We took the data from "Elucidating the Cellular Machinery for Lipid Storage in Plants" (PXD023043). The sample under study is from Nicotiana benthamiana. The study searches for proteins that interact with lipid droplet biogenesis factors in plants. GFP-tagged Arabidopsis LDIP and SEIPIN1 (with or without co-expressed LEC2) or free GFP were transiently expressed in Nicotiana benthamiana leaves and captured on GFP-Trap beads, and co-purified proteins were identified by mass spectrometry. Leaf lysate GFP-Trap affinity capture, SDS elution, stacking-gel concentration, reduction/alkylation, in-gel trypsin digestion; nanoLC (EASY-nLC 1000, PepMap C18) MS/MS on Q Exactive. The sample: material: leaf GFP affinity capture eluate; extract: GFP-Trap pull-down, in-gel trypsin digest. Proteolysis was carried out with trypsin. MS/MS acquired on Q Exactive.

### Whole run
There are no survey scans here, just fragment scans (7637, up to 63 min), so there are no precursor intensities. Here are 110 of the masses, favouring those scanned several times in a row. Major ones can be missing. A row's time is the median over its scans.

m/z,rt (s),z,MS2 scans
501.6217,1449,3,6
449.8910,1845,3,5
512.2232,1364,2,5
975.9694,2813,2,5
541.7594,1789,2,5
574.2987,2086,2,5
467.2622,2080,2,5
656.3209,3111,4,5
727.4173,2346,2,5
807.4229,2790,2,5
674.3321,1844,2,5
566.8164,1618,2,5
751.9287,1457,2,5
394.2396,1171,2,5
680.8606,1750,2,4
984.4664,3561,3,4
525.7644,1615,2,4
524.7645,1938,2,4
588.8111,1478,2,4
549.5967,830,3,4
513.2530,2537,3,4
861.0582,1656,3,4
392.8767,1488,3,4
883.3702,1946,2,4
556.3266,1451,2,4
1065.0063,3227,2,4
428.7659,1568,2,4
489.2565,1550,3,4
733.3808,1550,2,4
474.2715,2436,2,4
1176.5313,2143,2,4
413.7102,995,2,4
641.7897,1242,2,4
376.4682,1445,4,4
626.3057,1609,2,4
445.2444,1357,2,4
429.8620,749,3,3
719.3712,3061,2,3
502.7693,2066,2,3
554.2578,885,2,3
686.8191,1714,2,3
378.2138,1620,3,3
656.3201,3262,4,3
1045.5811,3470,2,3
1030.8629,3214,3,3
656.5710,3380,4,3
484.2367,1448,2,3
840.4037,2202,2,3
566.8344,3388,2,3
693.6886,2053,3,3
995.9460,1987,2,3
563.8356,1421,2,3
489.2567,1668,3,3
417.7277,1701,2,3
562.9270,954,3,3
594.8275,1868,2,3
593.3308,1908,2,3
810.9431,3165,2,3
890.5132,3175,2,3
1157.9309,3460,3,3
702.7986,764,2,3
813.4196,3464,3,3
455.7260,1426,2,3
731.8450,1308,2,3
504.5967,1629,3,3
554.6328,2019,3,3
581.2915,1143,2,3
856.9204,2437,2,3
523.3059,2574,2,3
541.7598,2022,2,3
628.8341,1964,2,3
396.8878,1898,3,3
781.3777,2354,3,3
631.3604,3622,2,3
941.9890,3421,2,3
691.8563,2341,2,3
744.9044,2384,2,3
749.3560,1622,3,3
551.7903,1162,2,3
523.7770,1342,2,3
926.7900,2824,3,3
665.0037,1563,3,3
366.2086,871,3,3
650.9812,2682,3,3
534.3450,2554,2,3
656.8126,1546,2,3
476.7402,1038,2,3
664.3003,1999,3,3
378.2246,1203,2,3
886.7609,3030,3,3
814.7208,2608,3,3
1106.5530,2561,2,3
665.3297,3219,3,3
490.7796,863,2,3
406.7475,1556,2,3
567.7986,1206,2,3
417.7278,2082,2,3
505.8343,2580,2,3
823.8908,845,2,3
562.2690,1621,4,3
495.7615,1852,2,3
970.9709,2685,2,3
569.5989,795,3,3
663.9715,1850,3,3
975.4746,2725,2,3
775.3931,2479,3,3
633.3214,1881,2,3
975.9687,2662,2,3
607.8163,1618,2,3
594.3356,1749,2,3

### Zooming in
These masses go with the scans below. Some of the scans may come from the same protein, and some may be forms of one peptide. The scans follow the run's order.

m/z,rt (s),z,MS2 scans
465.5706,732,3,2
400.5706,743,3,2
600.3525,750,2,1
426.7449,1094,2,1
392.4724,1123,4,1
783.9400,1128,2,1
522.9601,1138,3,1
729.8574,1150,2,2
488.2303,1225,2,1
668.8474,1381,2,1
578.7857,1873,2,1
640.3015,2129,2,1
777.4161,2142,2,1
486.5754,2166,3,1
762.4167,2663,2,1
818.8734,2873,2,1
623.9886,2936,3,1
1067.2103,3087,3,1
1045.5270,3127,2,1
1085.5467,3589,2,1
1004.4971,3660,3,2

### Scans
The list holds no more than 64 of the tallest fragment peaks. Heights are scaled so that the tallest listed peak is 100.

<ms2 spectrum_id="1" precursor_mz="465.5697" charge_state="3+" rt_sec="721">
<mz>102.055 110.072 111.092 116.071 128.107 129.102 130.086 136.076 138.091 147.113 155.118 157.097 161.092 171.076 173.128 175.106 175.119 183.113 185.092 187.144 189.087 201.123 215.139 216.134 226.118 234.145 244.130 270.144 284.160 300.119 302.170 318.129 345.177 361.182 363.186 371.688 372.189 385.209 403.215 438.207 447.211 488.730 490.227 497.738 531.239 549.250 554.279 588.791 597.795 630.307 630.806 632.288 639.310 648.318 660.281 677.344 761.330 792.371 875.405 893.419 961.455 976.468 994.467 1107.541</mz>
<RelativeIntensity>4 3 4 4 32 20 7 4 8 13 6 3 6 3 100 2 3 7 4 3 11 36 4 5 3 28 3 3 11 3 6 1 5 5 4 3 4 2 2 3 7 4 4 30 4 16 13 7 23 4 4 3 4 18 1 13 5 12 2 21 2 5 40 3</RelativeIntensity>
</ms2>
Peptide: VTSITTDKGEESK - almost certain, 99%
Interpreted peaks: 147.113 = y1; 234.145 = y2; 363.186 = y3; 549.250 = y5; 677.344 = y6; 792.371 = y7; 893.419 = y8; 447.211 = y8^2+; 994.467 = y9; 497.738 = y9^2+; 1107.541 = y10; 554.279 = y10^2+; 597.795 = y11^2+; 648.318 = y12^2+; 201.123 = b2; 129.102 = y1-H2O; 130.086 = y1-NH3; 216.134 = y2-H2O; 345.177 = y3-H2O; 531.239 = y5-H2O; 875.405 = y8-H2O; 438.207 = y8-H2O^2+; 488.730 = y9-H2O^2+; 588.791 = y11-H2O^2+; 639.310 = y12-H2O^2+; 183.113 = b2-H2O; 270.144 = b3-H2O; 173.128 = a2; 161.092 = internal TS-CO; 171.076 = internal TS-H2O; 187.144 = internal IT-CO; 189.087 = internal TS; 215.139 = internal IT; 244.130 = internal DK; 284.160 = internal TSI-H2O; 300.119 = internal TTD-H2O; 302.170 = internal TSI; 318.129 = internal TTD; 403.215 = internal TSIT; 102.055 = imm(E)

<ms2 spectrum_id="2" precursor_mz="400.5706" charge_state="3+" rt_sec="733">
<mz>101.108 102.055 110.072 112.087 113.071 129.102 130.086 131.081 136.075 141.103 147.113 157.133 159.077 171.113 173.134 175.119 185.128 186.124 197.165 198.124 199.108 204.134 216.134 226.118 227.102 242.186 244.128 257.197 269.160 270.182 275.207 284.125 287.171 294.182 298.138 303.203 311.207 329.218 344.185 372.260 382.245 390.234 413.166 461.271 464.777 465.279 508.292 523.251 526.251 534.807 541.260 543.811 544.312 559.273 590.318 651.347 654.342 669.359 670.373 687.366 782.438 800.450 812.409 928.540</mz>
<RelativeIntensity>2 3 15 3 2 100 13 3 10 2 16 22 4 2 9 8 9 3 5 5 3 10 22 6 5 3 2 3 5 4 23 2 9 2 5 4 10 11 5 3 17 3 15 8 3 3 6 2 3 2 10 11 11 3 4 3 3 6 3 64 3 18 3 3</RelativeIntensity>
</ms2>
Peptide: IASKLPEADKK - almost certain, 99%
Interpreted peaks: 147.113 = y1; 275.207 = y2; 390.234 = y3; 461.271 = y4; 590.318 = y5; 687.366 = y6; 344.185 = y6^2+; 800.450 = y7; 928.540 = y8; 464.777 = y8^2+; 508.292 = y9^2+; 543.811 = y10^2+; 185.128 = b2; 129.102 = y1-H2O; 130.086 = y1-NH3; 257.197 = y2-H2O; 669.359 = y6-H2O; 782.438 = y7-H2O; 534.807 = y10-H2O^2+; 382.245 = b4-H2O; 157.133 = a2; 131.081 = internal AS-CO; 159.077 = internal AS; 198.124 = internal SK-H2O; 199.108 = internal PE-CO; 216.134 = internal SK; 227.102 = internal PE; 242.186 = internal KL; 244.128 = internal DK; 269.160 = internal ASK-H2O; 287.171 = internal ASK; 298.138 = internal PEA; 311.207 = internal SKL-H2O; 329.218 = internal SKL; 413.166 = internal PEAD; 541.260 = internal PEADK; 101.108 = imm(K); 102.055 = imm(E); 544.312 = y10^2+ isotope

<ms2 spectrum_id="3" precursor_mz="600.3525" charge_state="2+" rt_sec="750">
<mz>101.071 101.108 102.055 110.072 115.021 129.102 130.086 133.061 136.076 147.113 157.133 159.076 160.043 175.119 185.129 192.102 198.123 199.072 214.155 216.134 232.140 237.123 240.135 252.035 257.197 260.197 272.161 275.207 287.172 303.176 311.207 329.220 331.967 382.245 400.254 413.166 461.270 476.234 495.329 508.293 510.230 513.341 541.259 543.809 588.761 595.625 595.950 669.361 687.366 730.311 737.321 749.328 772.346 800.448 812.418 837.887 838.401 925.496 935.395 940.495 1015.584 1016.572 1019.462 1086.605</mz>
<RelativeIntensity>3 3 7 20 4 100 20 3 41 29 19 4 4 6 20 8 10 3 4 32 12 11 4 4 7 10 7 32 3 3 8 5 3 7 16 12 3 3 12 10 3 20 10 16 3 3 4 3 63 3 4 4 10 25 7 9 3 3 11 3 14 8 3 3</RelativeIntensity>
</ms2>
Same neutral mass as scan 2, at another charge and at about the same time. Recurring here: scan 2's b2, y1, y2, y4, y6, y7, y9^2+ and y10^2+.
Peptide: IASKLPEADKK - almost certain, 99%
Interpreted peaks: 147.113 = y1; 275.207 = y2; 461.270 = y4; 687.366 = y6; 800.448 = y7; 1015.584 = y9; 508.293 = y9^2+; 1086.605 = y10; 543.809 = y10^2+; 185.129 = b2; 272.161 = b3; 400.254 = b4; 513.341 = b5; 925.496 = b9; 129.102 = y1-H2O; 130.086 = y1-NH3; 257.197 = y2-H2O; 669.361 = y6-H2O; 382.245 = b4-H2O; 495.329 = b5-H2O; 157.133 = a2; 159.076 = internal AS; 198.123 = internal SK-H2O; 216.134 = internal SK; 287.172 = internal ASK; 311.207 = internal SKL-H2O; 329.220 = internal SKL; 413.166 = internal PEAD; 541.259 = internal PEADK; 101.108 = imm(K); 102.055 = imm(E)

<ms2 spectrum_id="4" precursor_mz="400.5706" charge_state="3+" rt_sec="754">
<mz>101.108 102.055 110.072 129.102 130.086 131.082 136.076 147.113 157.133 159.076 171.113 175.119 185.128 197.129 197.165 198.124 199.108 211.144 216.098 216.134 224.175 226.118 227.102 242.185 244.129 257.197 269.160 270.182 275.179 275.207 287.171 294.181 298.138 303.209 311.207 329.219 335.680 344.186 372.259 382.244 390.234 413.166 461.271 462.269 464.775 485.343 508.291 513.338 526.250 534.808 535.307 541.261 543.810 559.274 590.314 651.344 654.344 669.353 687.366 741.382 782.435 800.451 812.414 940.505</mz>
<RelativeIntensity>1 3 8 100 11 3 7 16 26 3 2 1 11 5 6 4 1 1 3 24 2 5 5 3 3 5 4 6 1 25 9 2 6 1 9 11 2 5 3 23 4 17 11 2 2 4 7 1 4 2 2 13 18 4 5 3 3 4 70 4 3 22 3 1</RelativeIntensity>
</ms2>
Same precursor as scan 2 and at about the same time. Recurring here: that scan's y4, y5, y6, y6^2+, y7, y8^2+, y9^2+ and y10^2+.
Peptide: IASKLPEADKK - almost certain, 99%
Interpreted peaks: 147.113 = y1; 275.207 = y2; 390.234 = y3; 461.271 = y4; 590.314 = y5; 687.366 = y6; 344.186 = y6^2+; 800.451 = y7; 464.775 = y8^2+; 508.291 = y9^2+; 543.810 = y10^2+; 185.128 = b2; 513.338 = b5; 129.102 = y1-H2O; 130.086 = y1-NH3; 257.197 = y2-H2O; 669.353 = y6-H2O; 782.435 = y7-H2O; 534.808 = y10-H2O^2+; 382.244 = b4-H2O; 157.133 = a2; 485.343 = a5; 131.082 = internal AS-CO; 159.076 = internal AS; 198.124 = internal SK-H2O; 199.108 = internal PE-CO; 211.144 = internal LP; 216.134 = internal SK; 227.102 = internal PE; 242.185 = internal KL; 244.129 = internal DK; 269.160 = internal ASK-H2O; 287.171 = internal ASK; 298.138 = internal PEA; 311.207 = internal SKL-H2O; 329.219 = internal SKL; 413.166 = internal PEAD; 541.261 = internal PEADK; 101.108 = imm(K); 102.055 = imm(E); 535.307 = y10-H2O^2+ isotope

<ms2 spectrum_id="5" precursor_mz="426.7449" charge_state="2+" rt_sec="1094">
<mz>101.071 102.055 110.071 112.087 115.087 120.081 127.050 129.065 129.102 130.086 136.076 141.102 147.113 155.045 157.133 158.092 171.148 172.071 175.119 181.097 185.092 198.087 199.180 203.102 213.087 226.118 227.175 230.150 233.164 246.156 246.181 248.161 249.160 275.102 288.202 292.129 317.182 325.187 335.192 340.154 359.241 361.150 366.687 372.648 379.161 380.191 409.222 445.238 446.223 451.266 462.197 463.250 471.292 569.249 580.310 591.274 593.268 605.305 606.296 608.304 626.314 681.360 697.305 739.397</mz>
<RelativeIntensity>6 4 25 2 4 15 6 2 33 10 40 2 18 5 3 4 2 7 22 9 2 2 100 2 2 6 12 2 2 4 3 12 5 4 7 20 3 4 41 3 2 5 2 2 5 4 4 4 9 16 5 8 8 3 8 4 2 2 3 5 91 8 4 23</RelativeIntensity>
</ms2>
Peptide: LIYQSTK - almost certain, 99%
Interpreted peaks: 147.113 = y1; 248.161 = y2; 335.192 = y3; 463.250 = y4; 626.314 = y5; 739.397 = y6; 227.175 = b2; 129.102 = y1-H2O; 130.086 = y1-NH3; 230.150 = y2-H2O; 317.182 = y3-H2O; 445.238 = y4-H2O; 446.223 = y4-NH3; 608.304 = y5-H2O; 199.180 = a2; 292.129 = internal YQ; 361.150 = internal YQS-H2O; 379.161 = internal YQS; 101.071 = imm(Q); 136.076 = imm(Y)

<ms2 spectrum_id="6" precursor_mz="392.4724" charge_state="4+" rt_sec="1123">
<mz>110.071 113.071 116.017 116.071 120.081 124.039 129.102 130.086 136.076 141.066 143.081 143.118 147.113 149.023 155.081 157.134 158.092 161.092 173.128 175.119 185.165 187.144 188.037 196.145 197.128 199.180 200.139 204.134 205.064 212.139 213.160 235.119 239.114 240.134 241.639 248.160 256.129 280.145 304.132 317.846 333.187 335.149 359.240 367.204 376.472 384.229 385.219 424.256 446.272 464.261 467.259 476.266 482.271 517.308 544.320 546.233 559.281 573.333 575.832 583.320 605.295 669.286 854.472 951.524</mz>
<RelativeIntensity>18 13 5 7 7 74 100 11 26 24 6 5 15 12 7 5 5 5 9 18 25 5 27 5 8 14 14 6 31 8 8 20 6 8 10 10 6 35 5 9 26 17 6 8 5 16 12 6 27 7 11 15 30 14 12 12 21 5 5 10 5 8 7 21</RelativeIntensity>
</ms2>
Peptide: GM[Oxidation]VLAKPGTITPHTK - almost certain, 99%
Interpreted peaks: 147.113 = y1; 248.160 = y2; 385.219 = y3; 482.271 = y4; 241.639 = y4^2+; 583.320 = y5; 854.472 = y8; 951.524 = y9; 476.266 = y9^2+; 317.846 = y9^3+; 575.832 = y11^2+; 205.064 = b2; 304.132 = b3; 129.102 = y1-H2O; 130.086 = y1-NH3; 116.071 = y2-NH3^2+; 367.204 = y3-H2O; 464.261 = y4-H2O; 467.259 = y9-H2O^2+; 141.066 = b2-CH4SO; 240.134 = b3-CH4SO; 424.256 = b5-CH4SO; 376.472 = prec-CH4SO^4+; 256.129 = internal PGT; 110.071 = imm(H)

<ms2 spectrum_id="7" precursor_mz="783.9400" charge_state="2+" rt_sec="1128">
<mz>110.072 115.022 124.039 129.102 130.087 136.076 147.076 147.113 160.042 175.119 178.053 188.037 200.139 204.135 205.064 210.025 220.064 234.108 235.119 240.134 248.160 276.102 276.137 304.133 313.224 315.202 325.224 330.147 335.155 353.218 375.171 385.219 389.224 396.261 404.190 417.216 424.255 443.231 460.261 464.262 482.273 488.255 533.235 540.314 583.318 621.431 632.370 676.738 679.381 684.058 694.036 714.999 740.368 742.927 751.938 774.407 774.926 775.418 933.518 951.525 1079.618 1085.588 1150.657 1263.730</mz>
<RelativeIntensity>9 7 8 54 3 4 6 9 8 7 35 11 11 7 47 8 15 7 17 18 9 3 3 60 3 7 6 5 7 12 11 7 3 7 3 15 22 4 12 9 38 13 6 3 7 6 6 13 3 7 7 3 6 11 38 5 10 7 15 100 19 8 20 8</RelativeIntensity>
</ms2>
Same neutral mass as scan 6, at another charge and at about the same time. The peaks in common include scan 6's b2, b3, y1, y2, y3, y4, y5 and y9.
Peptide: GM[Oxidation]VLAKPGTITPHTK - almost certain, 99%
Interpreted peaks: 147.113 = y1; 248.160 = y2; 385.219 = y3; 482.273 = y4; 583.318 = y5; 951.525 = y9; 1079.618 = y10; 540.314 = y10^2+; 1150.657 = y11; 1263.730 = y12; 632.370 = y12^2+; 205.064 = b2; 304.133 = b3; 417.216 = b4; 488.255 = b5; 129.102 = y1-H2O; 130.087 = y1-NH3; 464.262 = y4-H2O; 679.381 = y6-NH3; 933.518 = y9-H2O; 240.134 = b3-CH4SO; 353.218 = b4-CH4SO; 424.255 = b5-CH4SO; 276.137 = a3; 389.224 = a4; 460.261 = a5; 751.938 = prec-CH4SO^2+; 774.926 = prec-H2O^2+; 775.418 = prec-NH3^2+; 200.139 = internal AK; 235.119 = internal PH; 313.224 = internal LAK; 110.072 = imm(H)

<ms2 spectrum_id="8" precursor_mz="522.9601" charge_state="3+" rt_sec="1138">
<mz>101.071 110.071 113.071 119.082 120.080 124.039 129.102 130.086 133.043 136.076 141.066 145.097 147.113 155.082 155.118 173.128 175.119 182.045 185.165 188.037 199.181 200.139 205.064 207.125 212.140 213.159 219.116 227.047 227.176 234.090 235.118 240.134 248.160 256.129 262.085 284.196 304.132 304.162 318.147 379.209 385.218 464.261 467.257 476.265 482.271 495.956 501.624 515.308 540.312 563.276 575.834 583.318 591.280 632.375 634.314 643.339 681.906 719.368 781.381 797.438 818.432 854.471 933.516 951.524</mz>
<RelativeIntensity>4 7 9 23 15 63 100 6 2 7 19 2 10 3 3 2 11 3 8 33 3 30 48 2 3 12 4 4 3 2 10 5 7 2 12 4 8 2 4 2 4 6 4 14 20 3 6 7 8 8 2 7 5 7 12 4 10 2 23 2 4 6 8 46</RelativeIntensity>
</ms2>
Same neutral mass as scan 6, in a different charge state and at about the same time. Recurring here: scan 6's y2, y3, y4, y5, y8, y9, y9^2+ and y11^2+.
Peptide: GM[Oxidation]VLAKPGTITPHTK - almost certain, 99%
Interpreted peaks: 147.113 = y1; 248.160 = y2; 385.218 = y3; 482.271 = y4; 583.318 = y5; 854.471 = y8; 951.524 = y9; 476.265 = y9^2+; 540.312 = y10^2+; 575.834 = y11^2+; 632.375 = y12^2+; 681.906 = y13^2+; 205.064 = b2; 304.132 = b3; 129.102 = y1-H2O; 130.086 = y1-NH3; 464.261 = y4-H2O; 933.516 = y9-H2O; 467.257 = y9-H2O^2+; 141.066 = b2-CH4SO; 240.134 = b3-CH4SO; 501.624 = prec-CH4SO^3+; 256.129 = internal PGT; 284.196 = internal VLA; 110.071 = imm(H)

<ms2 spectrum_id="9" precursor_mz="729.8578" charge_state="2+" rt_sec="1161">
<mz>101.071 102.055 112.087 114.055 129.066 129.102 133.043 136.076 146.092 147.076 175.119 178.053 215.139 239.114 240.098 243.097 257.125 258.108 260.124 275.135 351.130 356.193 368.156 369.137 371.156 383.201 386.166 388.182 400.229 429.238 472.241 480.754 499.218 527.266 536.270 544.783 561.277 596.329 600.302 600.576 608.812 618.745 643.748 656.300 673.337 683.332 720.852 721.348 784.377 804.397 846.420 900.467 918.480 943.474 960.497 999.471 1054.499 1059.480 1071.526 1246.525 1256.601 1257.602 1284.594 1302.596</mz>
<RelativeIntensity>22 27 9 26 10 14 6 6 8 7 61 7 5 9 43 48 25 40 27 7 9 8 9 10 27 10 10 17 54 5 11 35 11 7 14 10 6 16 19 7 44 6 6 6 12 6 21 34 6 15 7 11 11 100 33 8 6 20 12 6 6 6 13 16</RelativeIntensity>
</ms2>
Peptide: none found

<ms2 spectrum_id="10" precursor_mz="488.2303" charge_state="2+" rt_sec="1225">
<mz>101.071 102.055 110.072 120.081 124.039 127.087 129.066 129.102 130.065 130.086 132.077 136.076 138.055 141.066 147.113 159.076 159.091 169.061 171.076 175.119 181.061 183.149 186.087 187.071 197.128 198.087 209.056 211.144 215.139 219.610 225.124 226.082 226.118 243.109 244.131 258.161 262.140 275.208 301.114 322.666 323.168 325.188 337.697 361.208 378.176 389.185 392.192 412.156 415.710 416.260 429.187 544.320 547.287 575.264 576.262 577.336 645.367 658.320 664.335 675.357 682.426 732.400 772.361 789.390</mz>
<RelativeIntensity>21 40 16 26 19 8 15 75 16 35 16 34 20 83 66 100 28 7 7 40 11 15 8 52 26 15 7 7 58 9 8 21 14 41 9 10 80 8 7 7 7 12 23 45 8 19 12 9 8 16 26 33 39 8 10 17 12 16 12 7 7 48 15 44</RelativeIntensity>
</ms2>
Peptide: GENQWVDK - almost certain, 99%
Interpreted peaks: 147.113 = y1; 262.140 = y2; 361.208 = y3; 547.287 = y4; 789.390 = y6; 187.071 = b2; 301.114 = b3; 129.102 = y1-H2O; 130.086 = y1-NH3; 244.131 = y2-H2O; 658.320 = y5-NH3; 772.361 = y6-NH3; 169.061 = b2-H2O; 159.076 = a2; 429.187 = internal NQW; 101.071 = imm(Q); 102.055 = imm(E); 159.091 = imm(W)

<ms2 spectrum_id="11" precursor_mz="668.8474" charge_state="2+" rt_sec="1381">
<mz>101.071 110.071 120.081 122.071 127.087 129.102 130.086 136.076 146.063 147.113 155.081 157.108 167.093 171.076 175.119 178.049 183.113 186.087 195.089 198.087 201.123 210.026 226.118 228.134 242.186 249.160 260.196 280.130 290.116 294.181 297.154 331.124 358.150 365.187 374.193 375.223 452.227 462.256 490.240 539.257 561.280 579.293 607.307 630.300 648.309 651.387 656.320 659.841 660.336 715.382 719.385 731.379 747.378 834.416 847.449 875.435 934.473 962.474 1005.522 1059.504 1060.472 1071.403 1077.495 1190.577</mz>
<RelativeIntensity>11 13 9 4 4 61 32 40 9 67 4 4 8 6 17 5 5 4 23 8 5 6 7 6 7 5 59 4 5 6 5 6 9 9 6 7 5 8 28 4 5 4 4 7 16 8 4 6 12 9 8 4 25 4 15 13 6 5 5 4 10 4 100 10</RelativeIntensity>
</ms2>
Peptide: RFADASVQSDIK - almost certain, 99%
Interpreted peaks: 147.113 = y1; 260.196 = y2; 375.223 = y3; 462.256 = y4; 847.449 = y8; 490.240 = b4; 561.280 = b5; 648.309 = b6; 747.378 = b7; 374.193 = b7^2+; 875.435 = b8; 962.474 = b9; 1077.495 = b10; 539.257 = b10^2+; 1190.577 = b11; 129.102 = y1-H2O; 130.086 = y1-NH3; 242.186 = y2-H2O; 630.300 = b6-H2O; 365.187 = b7-H2O^2+; 1060.472 = b10-NH3; 719.385 = a7; 934.473 = a9; 659.841 = prec-H2O^2+; 660.336 = prec-NH3^2+; 228.134 = internal VQ; 331.124 = internal QSD; 101.071 = imm(Q); 120.081 = imm(F)

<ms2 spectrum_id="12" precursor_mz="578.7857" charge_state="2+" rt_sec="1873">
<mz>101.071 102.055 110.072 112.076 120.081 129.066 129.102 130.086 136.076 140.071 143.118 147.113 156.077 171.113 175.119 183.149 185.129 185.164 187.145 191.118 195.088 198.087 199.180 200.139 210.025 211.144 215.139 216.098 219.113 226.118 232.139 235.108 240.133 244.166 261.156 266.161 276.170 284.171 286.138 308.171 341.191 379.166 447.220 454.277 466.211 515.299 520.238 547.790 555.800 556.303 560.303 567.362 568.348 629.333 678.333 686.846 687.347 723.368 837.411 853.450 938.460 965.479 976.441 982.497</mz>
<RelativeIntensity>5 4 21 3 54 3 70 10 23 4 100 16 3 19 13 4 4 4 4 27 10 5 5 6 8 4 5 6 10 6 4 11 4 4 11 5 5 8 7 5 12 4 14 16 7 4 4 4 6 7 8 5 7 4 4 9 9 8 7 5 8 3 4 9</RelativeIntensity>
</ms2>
Peptide: AFTNYLGENK - almost certain, 99%
Interpreted peaks: 147.113 = y1; 261.156 = y2; 447.220 = y4; 560.303 = y5; 723.368 = y6; 837.411 = y7; 938.460 = y8; 219.113 = b2; 129.102 = y1-H2O; 130.086 = y1-NH3; 191.118 = a2; 102.055 = imm(E); 120.081 = imm(F); 136.076 = imm(Y)

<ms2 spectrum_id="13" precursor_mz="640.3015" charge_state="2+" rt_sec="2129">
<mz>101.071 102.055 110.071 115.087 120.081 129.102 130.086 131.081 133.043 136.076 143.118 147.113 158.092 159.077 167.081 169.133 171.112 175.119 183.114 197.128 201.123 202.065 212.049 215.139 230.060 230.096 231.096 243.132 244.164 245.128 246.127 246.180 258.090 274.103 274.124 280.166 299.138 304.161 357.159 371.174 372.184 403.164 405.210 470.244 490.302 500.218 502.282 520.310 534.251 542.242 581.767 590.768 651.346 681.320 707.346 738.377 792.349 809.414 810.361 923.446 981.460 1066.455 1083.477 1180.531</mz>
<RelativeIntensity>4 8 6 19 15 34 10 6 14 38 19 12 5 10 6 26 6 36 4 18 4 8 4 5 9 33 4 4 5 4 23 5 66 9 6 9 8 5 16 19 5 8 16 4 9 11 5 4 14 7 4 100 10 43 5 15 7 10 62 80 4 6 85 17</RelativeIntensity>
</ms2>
Peptide: VPC[Carbamidomethyl]LEFETER - almost certain, 99%
Interpreted peaks: 175.119 = y1; 304.161 = y2; 405.210 = y3; 534.251 = y4; 681.320 = y5; 810.361 = y6; 923.446 = y7; 1083.477 = y8; 542.242 = y8^2+; 1180.531 = y9; 590.768 = y9^2+; 197.128 = b2; 357.159 = b3; 470.244 = b4; 158.092 = y1-NH3; 792.349 = y6-H2O; 1066.455 = y8-NH3; 581.767 = y9-H2O^2+; 169.133 = a2; 215.139 = internal LE-CO; 230.096 = internal PC[Carbamidomethyl]-CO; 231.096 = internal ET; 243.132 = internal LE; 246.127 = internal C[Carbamidomethyl]L-CO; 258.090 = internal PC[Carbamidomethyl]; 274.124 = internal C[Carbamidomethyl]L; 371.174 = internal PC[Carbamidomethyl]L; 403.164 = internal C[Carbamidomethyl]LE; 500.218 = internal PC[Carbamidomethyl]LE; 102.055 = imm(E); 120.081 = imm(F); 133.043 = imm(C(cam))

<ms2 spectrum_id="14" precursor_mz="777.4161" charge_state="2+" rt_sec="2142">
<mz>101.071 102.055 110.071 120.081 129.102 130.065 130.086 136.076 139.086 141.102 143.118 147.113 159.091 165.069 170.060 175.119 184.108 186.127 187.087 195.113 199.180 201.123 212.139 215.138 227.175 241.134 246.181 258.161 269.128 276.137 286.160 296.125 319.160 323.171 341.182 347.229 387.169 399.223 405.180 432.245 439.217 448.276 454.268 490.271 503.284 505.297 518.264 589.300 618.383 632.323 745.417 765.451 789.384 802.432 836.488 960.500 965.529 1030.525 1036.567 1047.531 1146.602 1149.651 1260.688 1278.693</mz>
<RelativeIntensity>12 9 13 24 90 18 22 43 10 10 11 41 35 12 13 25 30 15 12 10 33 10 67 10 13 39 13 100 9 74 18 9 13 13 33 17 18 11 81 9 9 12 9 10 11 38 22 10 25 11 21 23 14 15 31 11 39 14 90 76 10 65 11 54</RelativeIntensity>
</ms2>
Peptide: M[Oxidation]KEIAEAFLGTTVK - almost certain, 99%
Interpreted peaks: 147.113 = y1; 246.181 = y2; 347.229 = y3; 448.276 = y4; 505.297 = y5; 618.383 = y6; 765.451 = y7; 836.488 = y8; 965.529 = y9; 1036.567 = y10; 1149.651 = y11; 1278.693 = y12; 276.137 = b2; 405.180 = b3; 518.264 = b4; 589.300 = b5; 789.384 = b7; 129.102 = y1-H2O; 130.086 = y1-NH3; 1260.688 = y12-H2O; 212.139 = b2-CH4SO; 341.182 = b3-CH4SO; 387.169 = b3-H2O; 454.268 = b4-CH4SO; 490.271 = a4; 745.417 = prec-CH4SO^2+; 201.123 = internal TV; 102.055 = imm(E); 120.081 = imm(F)

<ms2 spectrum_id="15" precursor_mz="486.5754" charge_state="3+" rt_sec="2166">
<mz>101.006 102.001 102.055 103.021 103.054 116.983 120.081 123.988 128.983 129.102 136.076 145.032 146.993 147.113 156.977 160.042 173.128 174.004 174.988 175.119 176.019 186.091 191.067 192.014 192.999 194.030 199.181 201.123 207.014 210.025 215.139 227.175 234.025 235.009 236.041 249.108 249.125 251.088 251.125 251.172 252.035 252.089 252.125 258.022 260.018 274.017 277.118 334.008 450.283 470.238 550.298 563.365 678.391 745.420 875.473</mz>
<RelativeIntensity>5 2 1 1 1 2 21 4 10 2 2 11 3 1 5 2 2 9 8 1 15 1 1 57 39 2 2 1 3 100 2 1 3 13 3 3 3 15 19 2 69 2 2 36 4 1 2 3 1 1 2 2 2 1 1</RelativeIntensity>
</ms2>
Peptide: FEELNM[Oxidation]DLFRK - highly likely, 90%
Interpreted peaks: 147.113 = y1; 450.283 = y3; 563.365 = y4; 678.391 = y5; 470.238 = y7^2+; 277.118 = b2; 129.102 = y1-H2O; 875.473 = y7-CH4SO; 249.125 = a2; 102.055 = imm(E); 120.081 = imm(F)

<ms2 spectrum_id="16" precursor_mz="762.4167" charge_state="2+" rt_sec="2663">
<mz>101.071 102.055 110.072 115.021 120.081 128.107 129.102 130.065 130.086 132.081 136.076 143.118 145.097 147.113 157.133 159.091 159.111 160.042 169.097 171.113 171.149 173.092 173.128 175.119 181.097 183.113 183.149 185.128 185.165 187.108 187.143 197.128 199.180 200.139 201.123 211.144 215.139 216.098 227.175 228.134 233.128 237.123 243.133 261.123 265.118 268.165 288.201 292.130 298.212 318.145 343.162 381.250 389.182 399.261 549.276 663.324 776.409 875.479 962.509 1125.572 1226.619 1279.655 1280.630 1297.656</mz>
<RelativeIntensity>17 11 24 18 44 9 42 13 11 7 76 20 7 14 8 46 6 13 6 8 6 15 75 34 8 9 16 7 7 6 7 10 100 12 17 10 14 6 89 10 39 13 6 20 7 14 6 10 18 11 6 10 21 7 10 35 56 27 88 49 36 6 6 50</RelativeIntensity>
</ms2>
Peptide: LLATYSVLNC[Carbamidomethyl]TLR - almost certain, 99%
Interpreted peaks: 175.119 = y1; 288.201 = y2; 549.276 = y4; 663.324 = y5; 776.409 = y6; 875.479 = y7; 962.509 = y8; 1125.572 = y9; 1226.619 = y10; 1297.656 = y11; 227.175 = b2; 298.212 = b3; 399.261 = b4; 1279.655 = y11-H2O; 1280.630 = y11-NH3; 381.250 = b4-H2O; 199.180 = a2; 145.097 = internal AT-CO; 157.133 = internal LA-CO; 159.111 = internal SV-CO; 169.097 = internal SV-H2O; 173.092 = internal AT; 185.128 = internal LA; 187.108 = internal SV; 187.143 = internal TL-CO; 197.128 = internal TL-H2O; 200.139 = internal LN-CO; 215.139 = internal TL; 228.134 = internal LN; 237.123 = internal TY-CO; 265.118 = internal TY; 136.076 = imm(Y)

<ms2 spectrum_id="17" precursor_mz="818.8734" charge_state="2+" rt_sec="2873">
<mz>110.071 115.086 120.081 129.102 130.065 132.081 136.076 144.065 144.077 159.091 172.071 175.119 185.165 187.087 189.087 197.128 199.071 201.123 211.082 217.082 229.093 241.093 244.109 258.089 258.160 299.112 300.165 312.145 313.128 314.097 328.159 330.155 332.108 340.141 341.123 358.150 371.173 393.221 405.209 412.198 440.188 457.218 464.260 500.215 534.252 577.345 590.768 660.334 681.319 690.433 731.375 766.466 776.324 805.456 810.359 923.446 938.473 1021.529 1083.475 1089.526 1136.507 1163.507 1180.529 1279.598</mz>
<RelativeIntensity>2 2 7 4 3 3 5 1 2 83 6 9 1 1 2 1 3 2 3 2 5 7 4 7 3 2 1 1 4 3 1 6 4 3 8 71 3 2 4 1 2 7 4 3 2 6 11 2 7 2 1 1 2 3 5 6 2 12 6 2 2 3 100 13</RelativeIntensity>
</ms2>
Against scan 13, the neutral mass is about 357.14 Da heavier. The peaks in common include that scan's y3, y4, y5, y6, y7, y8, y9 and y9^2+.
Peptide: NGWVPC[Carbamidomethyl]LEFETER - almost certain, 99%
Interpreted peaks: 175.119 = y1; 405.209 = y3; 534.252 = y4; 681.319 = y5; 810.359 = y6; 923.446 = y7; 1083.475 = y8; 1180.529 = y9; 590.768 = y9^2+; 1279.598 = y10; 172.071 = b2; 358.150 = b3; 457.218 = b4; 1163.507 = y9-NH3; 340.141 = b3-H2O; 341.123 = b3-NH3; 440.188 = b4-NH3; 144.077 = a2; 330.155 = a3; 197.128 = internal VP; 244.109 = internal GW; 258.089 = internal PC[Carbamidomethyl]; 371.173 = internal PC[Carbamidomethyl]L; 500.215 = internal PC[Carbamidomethyl]LE; 776.324 = internal PC[Carbamidomethyl]LEFE; 120.081 = imm(F); 159.091 = imm(W)

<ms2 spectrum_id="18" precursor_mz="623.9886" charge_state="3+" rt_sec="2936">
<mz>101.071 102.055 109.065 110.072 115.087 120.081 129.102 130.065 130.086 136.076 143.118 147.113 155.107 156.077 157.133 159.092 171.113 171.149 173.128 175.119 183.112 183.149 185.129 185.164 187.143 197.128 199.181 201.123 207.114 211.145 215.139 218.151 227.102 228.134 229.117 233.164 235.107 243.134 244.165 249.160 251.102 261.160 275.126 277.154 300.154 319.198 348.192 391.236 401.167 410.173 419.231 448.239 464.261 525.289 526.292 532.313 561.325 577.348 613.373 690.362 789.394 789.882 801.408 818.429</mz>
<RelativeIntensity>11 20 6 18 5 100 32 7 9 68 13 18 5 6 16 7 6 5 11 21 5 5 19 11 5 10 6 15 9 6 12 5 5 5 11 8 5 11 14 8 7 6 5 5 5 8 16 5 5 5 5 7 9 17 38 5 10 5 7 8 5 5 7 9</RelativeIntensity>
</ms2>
Peptide: LAYIALDYEQELETAK - almost certain, 99%
Interpreted peaks: 147.113 = y1; 218.151 = y2; 319.198 = y3; 448.239 = y4; 561.325 = y5; 690.362 = y6; 818.429 = y7; 185.129 = b2; 348.192 = b3; 532.313 = b5; 129.102 = y1-H2O; 130.086 = y1-NH3; 201.123 = y2-NH3; 157.133 = a2; 300.154 = internal ALD; 419.231 = internal AYIA; 101.071 = imm(Q); 102.055 = imm(E); 136.076 = imm(Y)

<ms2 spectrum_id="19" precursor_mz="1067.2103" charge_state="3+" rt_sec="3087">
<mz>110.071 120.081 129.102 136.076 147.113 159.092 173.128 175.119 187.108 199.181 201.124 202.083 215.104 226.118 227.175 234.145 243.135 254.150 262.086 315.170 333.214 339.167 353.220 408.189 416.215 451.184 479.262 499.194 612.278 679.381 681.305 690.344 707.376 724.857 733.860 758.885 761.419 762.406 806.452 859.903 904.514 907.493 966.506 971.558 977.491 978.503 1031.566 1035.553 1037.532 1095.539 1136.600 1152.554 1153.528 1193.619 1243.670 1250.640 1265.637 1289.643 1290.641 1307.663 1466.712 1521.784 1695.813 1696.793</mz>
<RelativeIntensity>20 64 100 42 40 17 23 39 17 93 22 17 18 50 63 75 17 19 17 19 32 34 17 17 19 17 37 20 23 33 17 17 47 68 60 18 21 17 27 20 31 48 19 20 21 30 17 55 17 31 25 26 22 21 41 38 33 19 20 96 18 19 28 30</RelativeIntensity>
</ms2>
Peptide: ILEDYKGFEGLNSIVDVGGGTGATVNM[Oxidation]IVSK - almost certain, 99%
Interpreted peaks: 147.113 = y1; 234.145 = y2; 333.214 = y3; 707.376 = y6; 806.452 = y7; 907.493 = y8; 1035.553 = y10; 1136.600 = y11; 1193.619 = y12; 1250.640 = y13; 1307.663 = y14; 227.175 = b2; 762.406 = b6; 966.506 = b8; 1095.539 = b9; 1152.554 = b10; 1265.637 = b11; 690.344 = b12^2+; 1466.712 = b13; 733.860 = b13^2+; 129.102 = y1-H2O; 971.558 = y10-CH4SO; 1243.670 = y14-CH4SO; 1289.643 = y14-H2O; 1290.641 = y14-NH3; 724.857 = b13-H2O^2+; 199.181 = a2; 173.128 = internal SI-CO; 187.108 = internal VS; 201.124 = internal SI; 202.083 = internal NS; 215.104 = internal VD; 243.135 = internal LE; 262.086 = internal NM[Oxidation]; 120.081 = imm(F); 136.076 = imm(Y)

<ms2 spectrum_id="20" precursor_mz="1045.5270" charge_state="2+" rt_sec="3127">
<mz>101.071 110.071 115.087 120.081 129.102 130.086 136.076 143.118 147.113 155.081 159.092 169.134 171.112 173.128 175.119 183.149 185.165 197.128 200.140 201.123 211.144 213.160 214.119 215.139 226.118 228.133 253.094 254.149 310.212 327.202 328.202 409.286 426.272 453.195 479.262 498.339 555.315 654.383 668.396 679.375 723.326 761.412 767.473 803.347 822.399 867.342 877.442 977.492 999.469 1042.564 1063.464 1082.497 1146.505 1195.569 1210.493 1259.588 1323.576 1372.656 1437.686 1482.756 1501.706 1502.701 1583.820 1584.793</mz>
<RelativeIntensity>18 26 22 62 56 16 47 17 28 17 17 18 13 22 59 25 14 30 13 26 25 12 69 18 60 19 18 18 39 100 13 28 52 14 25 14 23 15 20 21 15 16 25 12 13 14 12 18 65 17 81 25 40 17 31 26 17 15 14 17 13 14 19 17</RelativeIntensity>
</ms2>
Peptide: VNLVVELIM[Oxidation]PVAC[Carbamidomethyl]EQGM[Oxidation]R - almost certain, 99%
Interpreted peaks: 175.119 = y1; 867.342 = y7; 1063.464 = y9; 1210.493 = y10; 1323.576 = y11; 214.119 = b2; 327.202 = b3; 426.272 = b4; 654.383 = b6; 767.473 = b7; 1583.820 = b14; 803.347 = y7-CH4SO; 999.469 = y9-CH4SO; 1146.505 = y10-CH4SO; 1259.588 = y11-CH4SO; 1501.706 = y13-CH4SO; 101.071 = imm(Q); 1502.701 = y13-CH4SO isotope

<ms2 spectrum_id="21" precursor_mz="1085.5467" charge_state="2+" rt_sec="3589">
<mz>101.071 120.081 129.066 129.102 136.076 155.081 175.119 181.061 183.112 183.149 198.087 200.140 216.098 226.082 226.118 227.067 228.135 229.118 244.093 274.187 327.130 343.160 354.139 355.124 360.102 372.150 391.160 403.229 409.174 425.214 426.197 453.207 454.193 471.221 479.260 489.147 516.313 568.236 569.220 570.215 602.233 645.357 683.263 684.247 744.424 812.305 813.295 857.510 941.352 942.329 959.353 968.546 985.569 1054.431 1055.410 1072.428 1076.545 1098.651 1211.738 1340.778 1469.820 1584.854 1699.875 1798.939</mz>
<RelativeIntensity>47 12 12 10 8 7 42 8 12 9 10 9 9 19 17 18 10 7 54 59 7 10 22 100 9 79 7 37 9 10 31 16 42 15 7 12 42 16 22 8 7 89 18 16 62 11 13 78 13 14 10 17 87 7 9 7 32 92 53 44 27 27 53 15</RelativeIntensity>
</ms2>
Peptide: QDQVDDEELLQLVELEVR - almost certain, 99%
Interpreted peaks: 175.119 = y1; 274.187 = y2; 403.229 = y3; 516.313 = y4; 645.357 = y5; 744.424 = y6; 857.510 = y7; 985.569 = y8; 1098.651 = y9; 1211.738 = y10; 1340.778 = y11; 1469.820 = y12; 1584.854 = y13; 1699.875 = y14; 1798.939 = y15; 244.093 = b2; 372.150 = b3; 471.221 = b4; 959.353 = b8; 968.546 = y8-NH3; 226.082 = b2-H2O; 227.067 = b2-NH3; 354.139 = b3-H2O; 355.124 = b3-NH3; 453.207 = b4-H2O; 454.193 = b4-NH3; 568.236 = b5-H2O; 569.220 = b5-NH3; 683.263 = b6-H2O; 684.247 = b6-NH3; 812.305 = b7-H2O; 813.295 = b7-NH3; 941.352 = b8-H2O; 942.329 = b8-NH3; 1054.431 = b9-H2O; 1055.410 = b9-NH3; 101.071 = a1; 216.098 = a2; 1076.545 = prec-H2O^2+; 200.140 = internal QV-CO; 228.135 = internal QV; 229.118 = internal VE; 343.160 = internal DQV; 360.102 = internal DDE; 489.147 = internal DDEE

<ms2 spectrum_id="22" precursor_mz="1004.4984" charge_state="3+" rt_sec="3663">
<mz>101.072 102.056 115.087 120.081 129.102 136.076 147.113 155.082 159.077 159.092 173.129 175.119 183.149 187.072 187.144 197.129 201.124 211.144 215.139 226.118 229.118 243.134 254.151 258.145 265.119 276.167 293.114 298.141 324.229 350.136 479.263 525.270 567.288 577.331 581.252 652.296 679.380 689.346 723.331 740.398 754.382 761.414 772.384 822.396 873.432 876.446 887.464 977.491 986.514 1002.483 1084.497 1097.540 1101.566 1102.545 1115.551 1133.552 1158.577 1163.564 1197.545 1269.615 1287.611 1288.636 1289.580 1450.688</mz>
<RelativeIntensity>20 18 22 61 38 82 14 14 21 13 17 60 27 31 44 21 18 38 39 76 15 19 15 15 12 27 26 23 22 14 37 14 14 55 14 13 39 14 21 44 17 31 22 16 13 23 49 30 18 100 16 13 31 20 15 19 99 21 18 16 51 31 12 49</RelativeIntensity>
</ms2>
Peptide: TLSSTAQTTIEIDSLYEGVDFYSTITR - almost certain, 99%
Interpreted peaks: 175.119 = y1; 276.167 = y2; 577.331 = y5; 740.398 = y6; 887.464 = y7; 1002.483 = y8; 1101.566 = y9; 1158.577 = y10; 1287.611 = y11; 1450.688 = y12; 215.139 = b2; 689.346 = b7; 1269.615 = y11-H2O; 1102.545 = y19-H2O^2+; 197.129 = b2-H2O; 772.384 = b8-H2O; 873.432 = b9-H2O; 986.514 = b10-H2O; 1115.551 = b11-H2O; 187.144 = a2; 159.077 = internal EG-CO; 173.129 = internal LS-CO; 187.072 = internal EG; 201.124 = internal LS; 229.118 = internal ID; 243.134 = internal IE; 265.119 = internal YE-CO; 293.114 = internal YE; 350.136 = internal YEG; 101.072 = imm(Q); 102.056 = imm(E); 120.081 = imm(F); 136.076 = imm(Y)

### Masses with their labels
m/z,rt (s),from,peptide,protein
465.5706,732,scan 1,VTSITTDKGEESK,TUFA
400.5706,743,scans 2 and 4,IASKLPEADKK,Heat shock cognate 70 kDa protein 2-like (A0A1U7XDX7)
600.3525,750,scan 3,IASKLPEADKK,Heat shock cognate 70 kDa protein 2-like (A0A1U7XDX7)
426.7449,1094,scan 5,LIYQSTK,RPL34
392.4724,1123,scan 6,GM[Oxidation]VLAKPGTITPHTK,TUFA (or a close relative)
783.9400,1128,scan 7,GM[Oxidation]VLAKPGTITPHTK,TUFA (or a close relative)
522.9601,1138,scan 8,GM[Oxidation]VLAKPGTITPHTK,TUFA (or a close relative)
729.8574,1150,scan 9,unlabelled,-
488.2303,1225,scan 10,GENQWVDK,TUFA (or a close relative)
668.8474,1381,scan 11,RFADASVQSDIK,Heat shock cognate 70 kDa protein 2-like (A0A1U7XDX7)
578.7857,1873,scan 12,AFTNYLGENK,S-formylglutathione hydrolase (A0A1U7VVK9)
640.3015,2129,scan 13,VPC[Carbamidomethyl]LEFETER,"Ribulose bisphosphate carboxylase small subunit, chloroplastic (Q84QE5)"
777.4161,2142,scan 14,M[Oxidation]KEIAEAFLGTTVK,a variant or close relative of Heat shock cognate 70 kDa protein 2-like (A0A1U7XDX7)
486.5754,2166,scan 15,FEELNM[Oxidation]DLFRK,Heat shock cognate 70 kDa protein 2-like (A0A1U7XDX7)
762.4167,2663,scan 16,LLATYSVLNC[Carbamidomethyl]TLR,OMT I-b
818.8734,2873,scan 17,NGWVPC[Carbamidomethyl]LEFETER,"Ribulose bisphosphate carboxylase small subunit, chloroplastic (Q84QE5)"
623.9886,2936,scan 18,LAYIALDYEQELETAK,Actin-93 (P93371)
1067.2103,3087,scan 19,ILEDYKGFEGLNSIVDVGGGTGATVNM[Oxidation]IVSK,OMT I-b
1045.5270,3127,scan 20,VNLVVELIM[Oxidation]PVAC[Carbamidomethyl]EQGM[Oxidation]R,TUFA
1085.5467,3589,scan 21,QDQVDDEELLQLVELEVR,TUFA
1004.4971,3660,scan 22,TLSSTAQTTIEIDSLYEGVDFYSTITR,a variant or close relative of Heat shock cognate 70 kDa protein 2-like (A0A1U7XDX7)

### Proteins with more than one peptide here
- Scans 1, 6, 7, 8, 10, 20 and 21: 5 peptides of Elongation factor TuA, chloroplastic (TUFA, Q40450, Nicotiana sylvestris). These scans cover residues 207-224, 260-267, 369-383, 421-433 and 441-458 of its 478 residues. 2 of the peptides could also come from a close relative.
- Scans 2, 3, 4, 11, 14, 15 and 22: 5 peptides of Heat shock cognate 70 kDa protein 2-like (LOC104233462, A0A1U7XDX7, Nicotiana sylvestris) or of its close relatives.
- Scans 13 and 17: 2 peptides of Ribulose bisphosphate carboxylase small subunit, chloroplastic (LOC107771723, Q84QE5, Nicotiana tabacum). These scans cover residues 93-105 of its 180 residues.
- Scans 16 and 19: 2 peptides of Catechol O-methyltransferase (OMT I-b, Q04065, Nicotiana tabacum). These scans cover residues 83-95 and 191-221 of its 364 residues.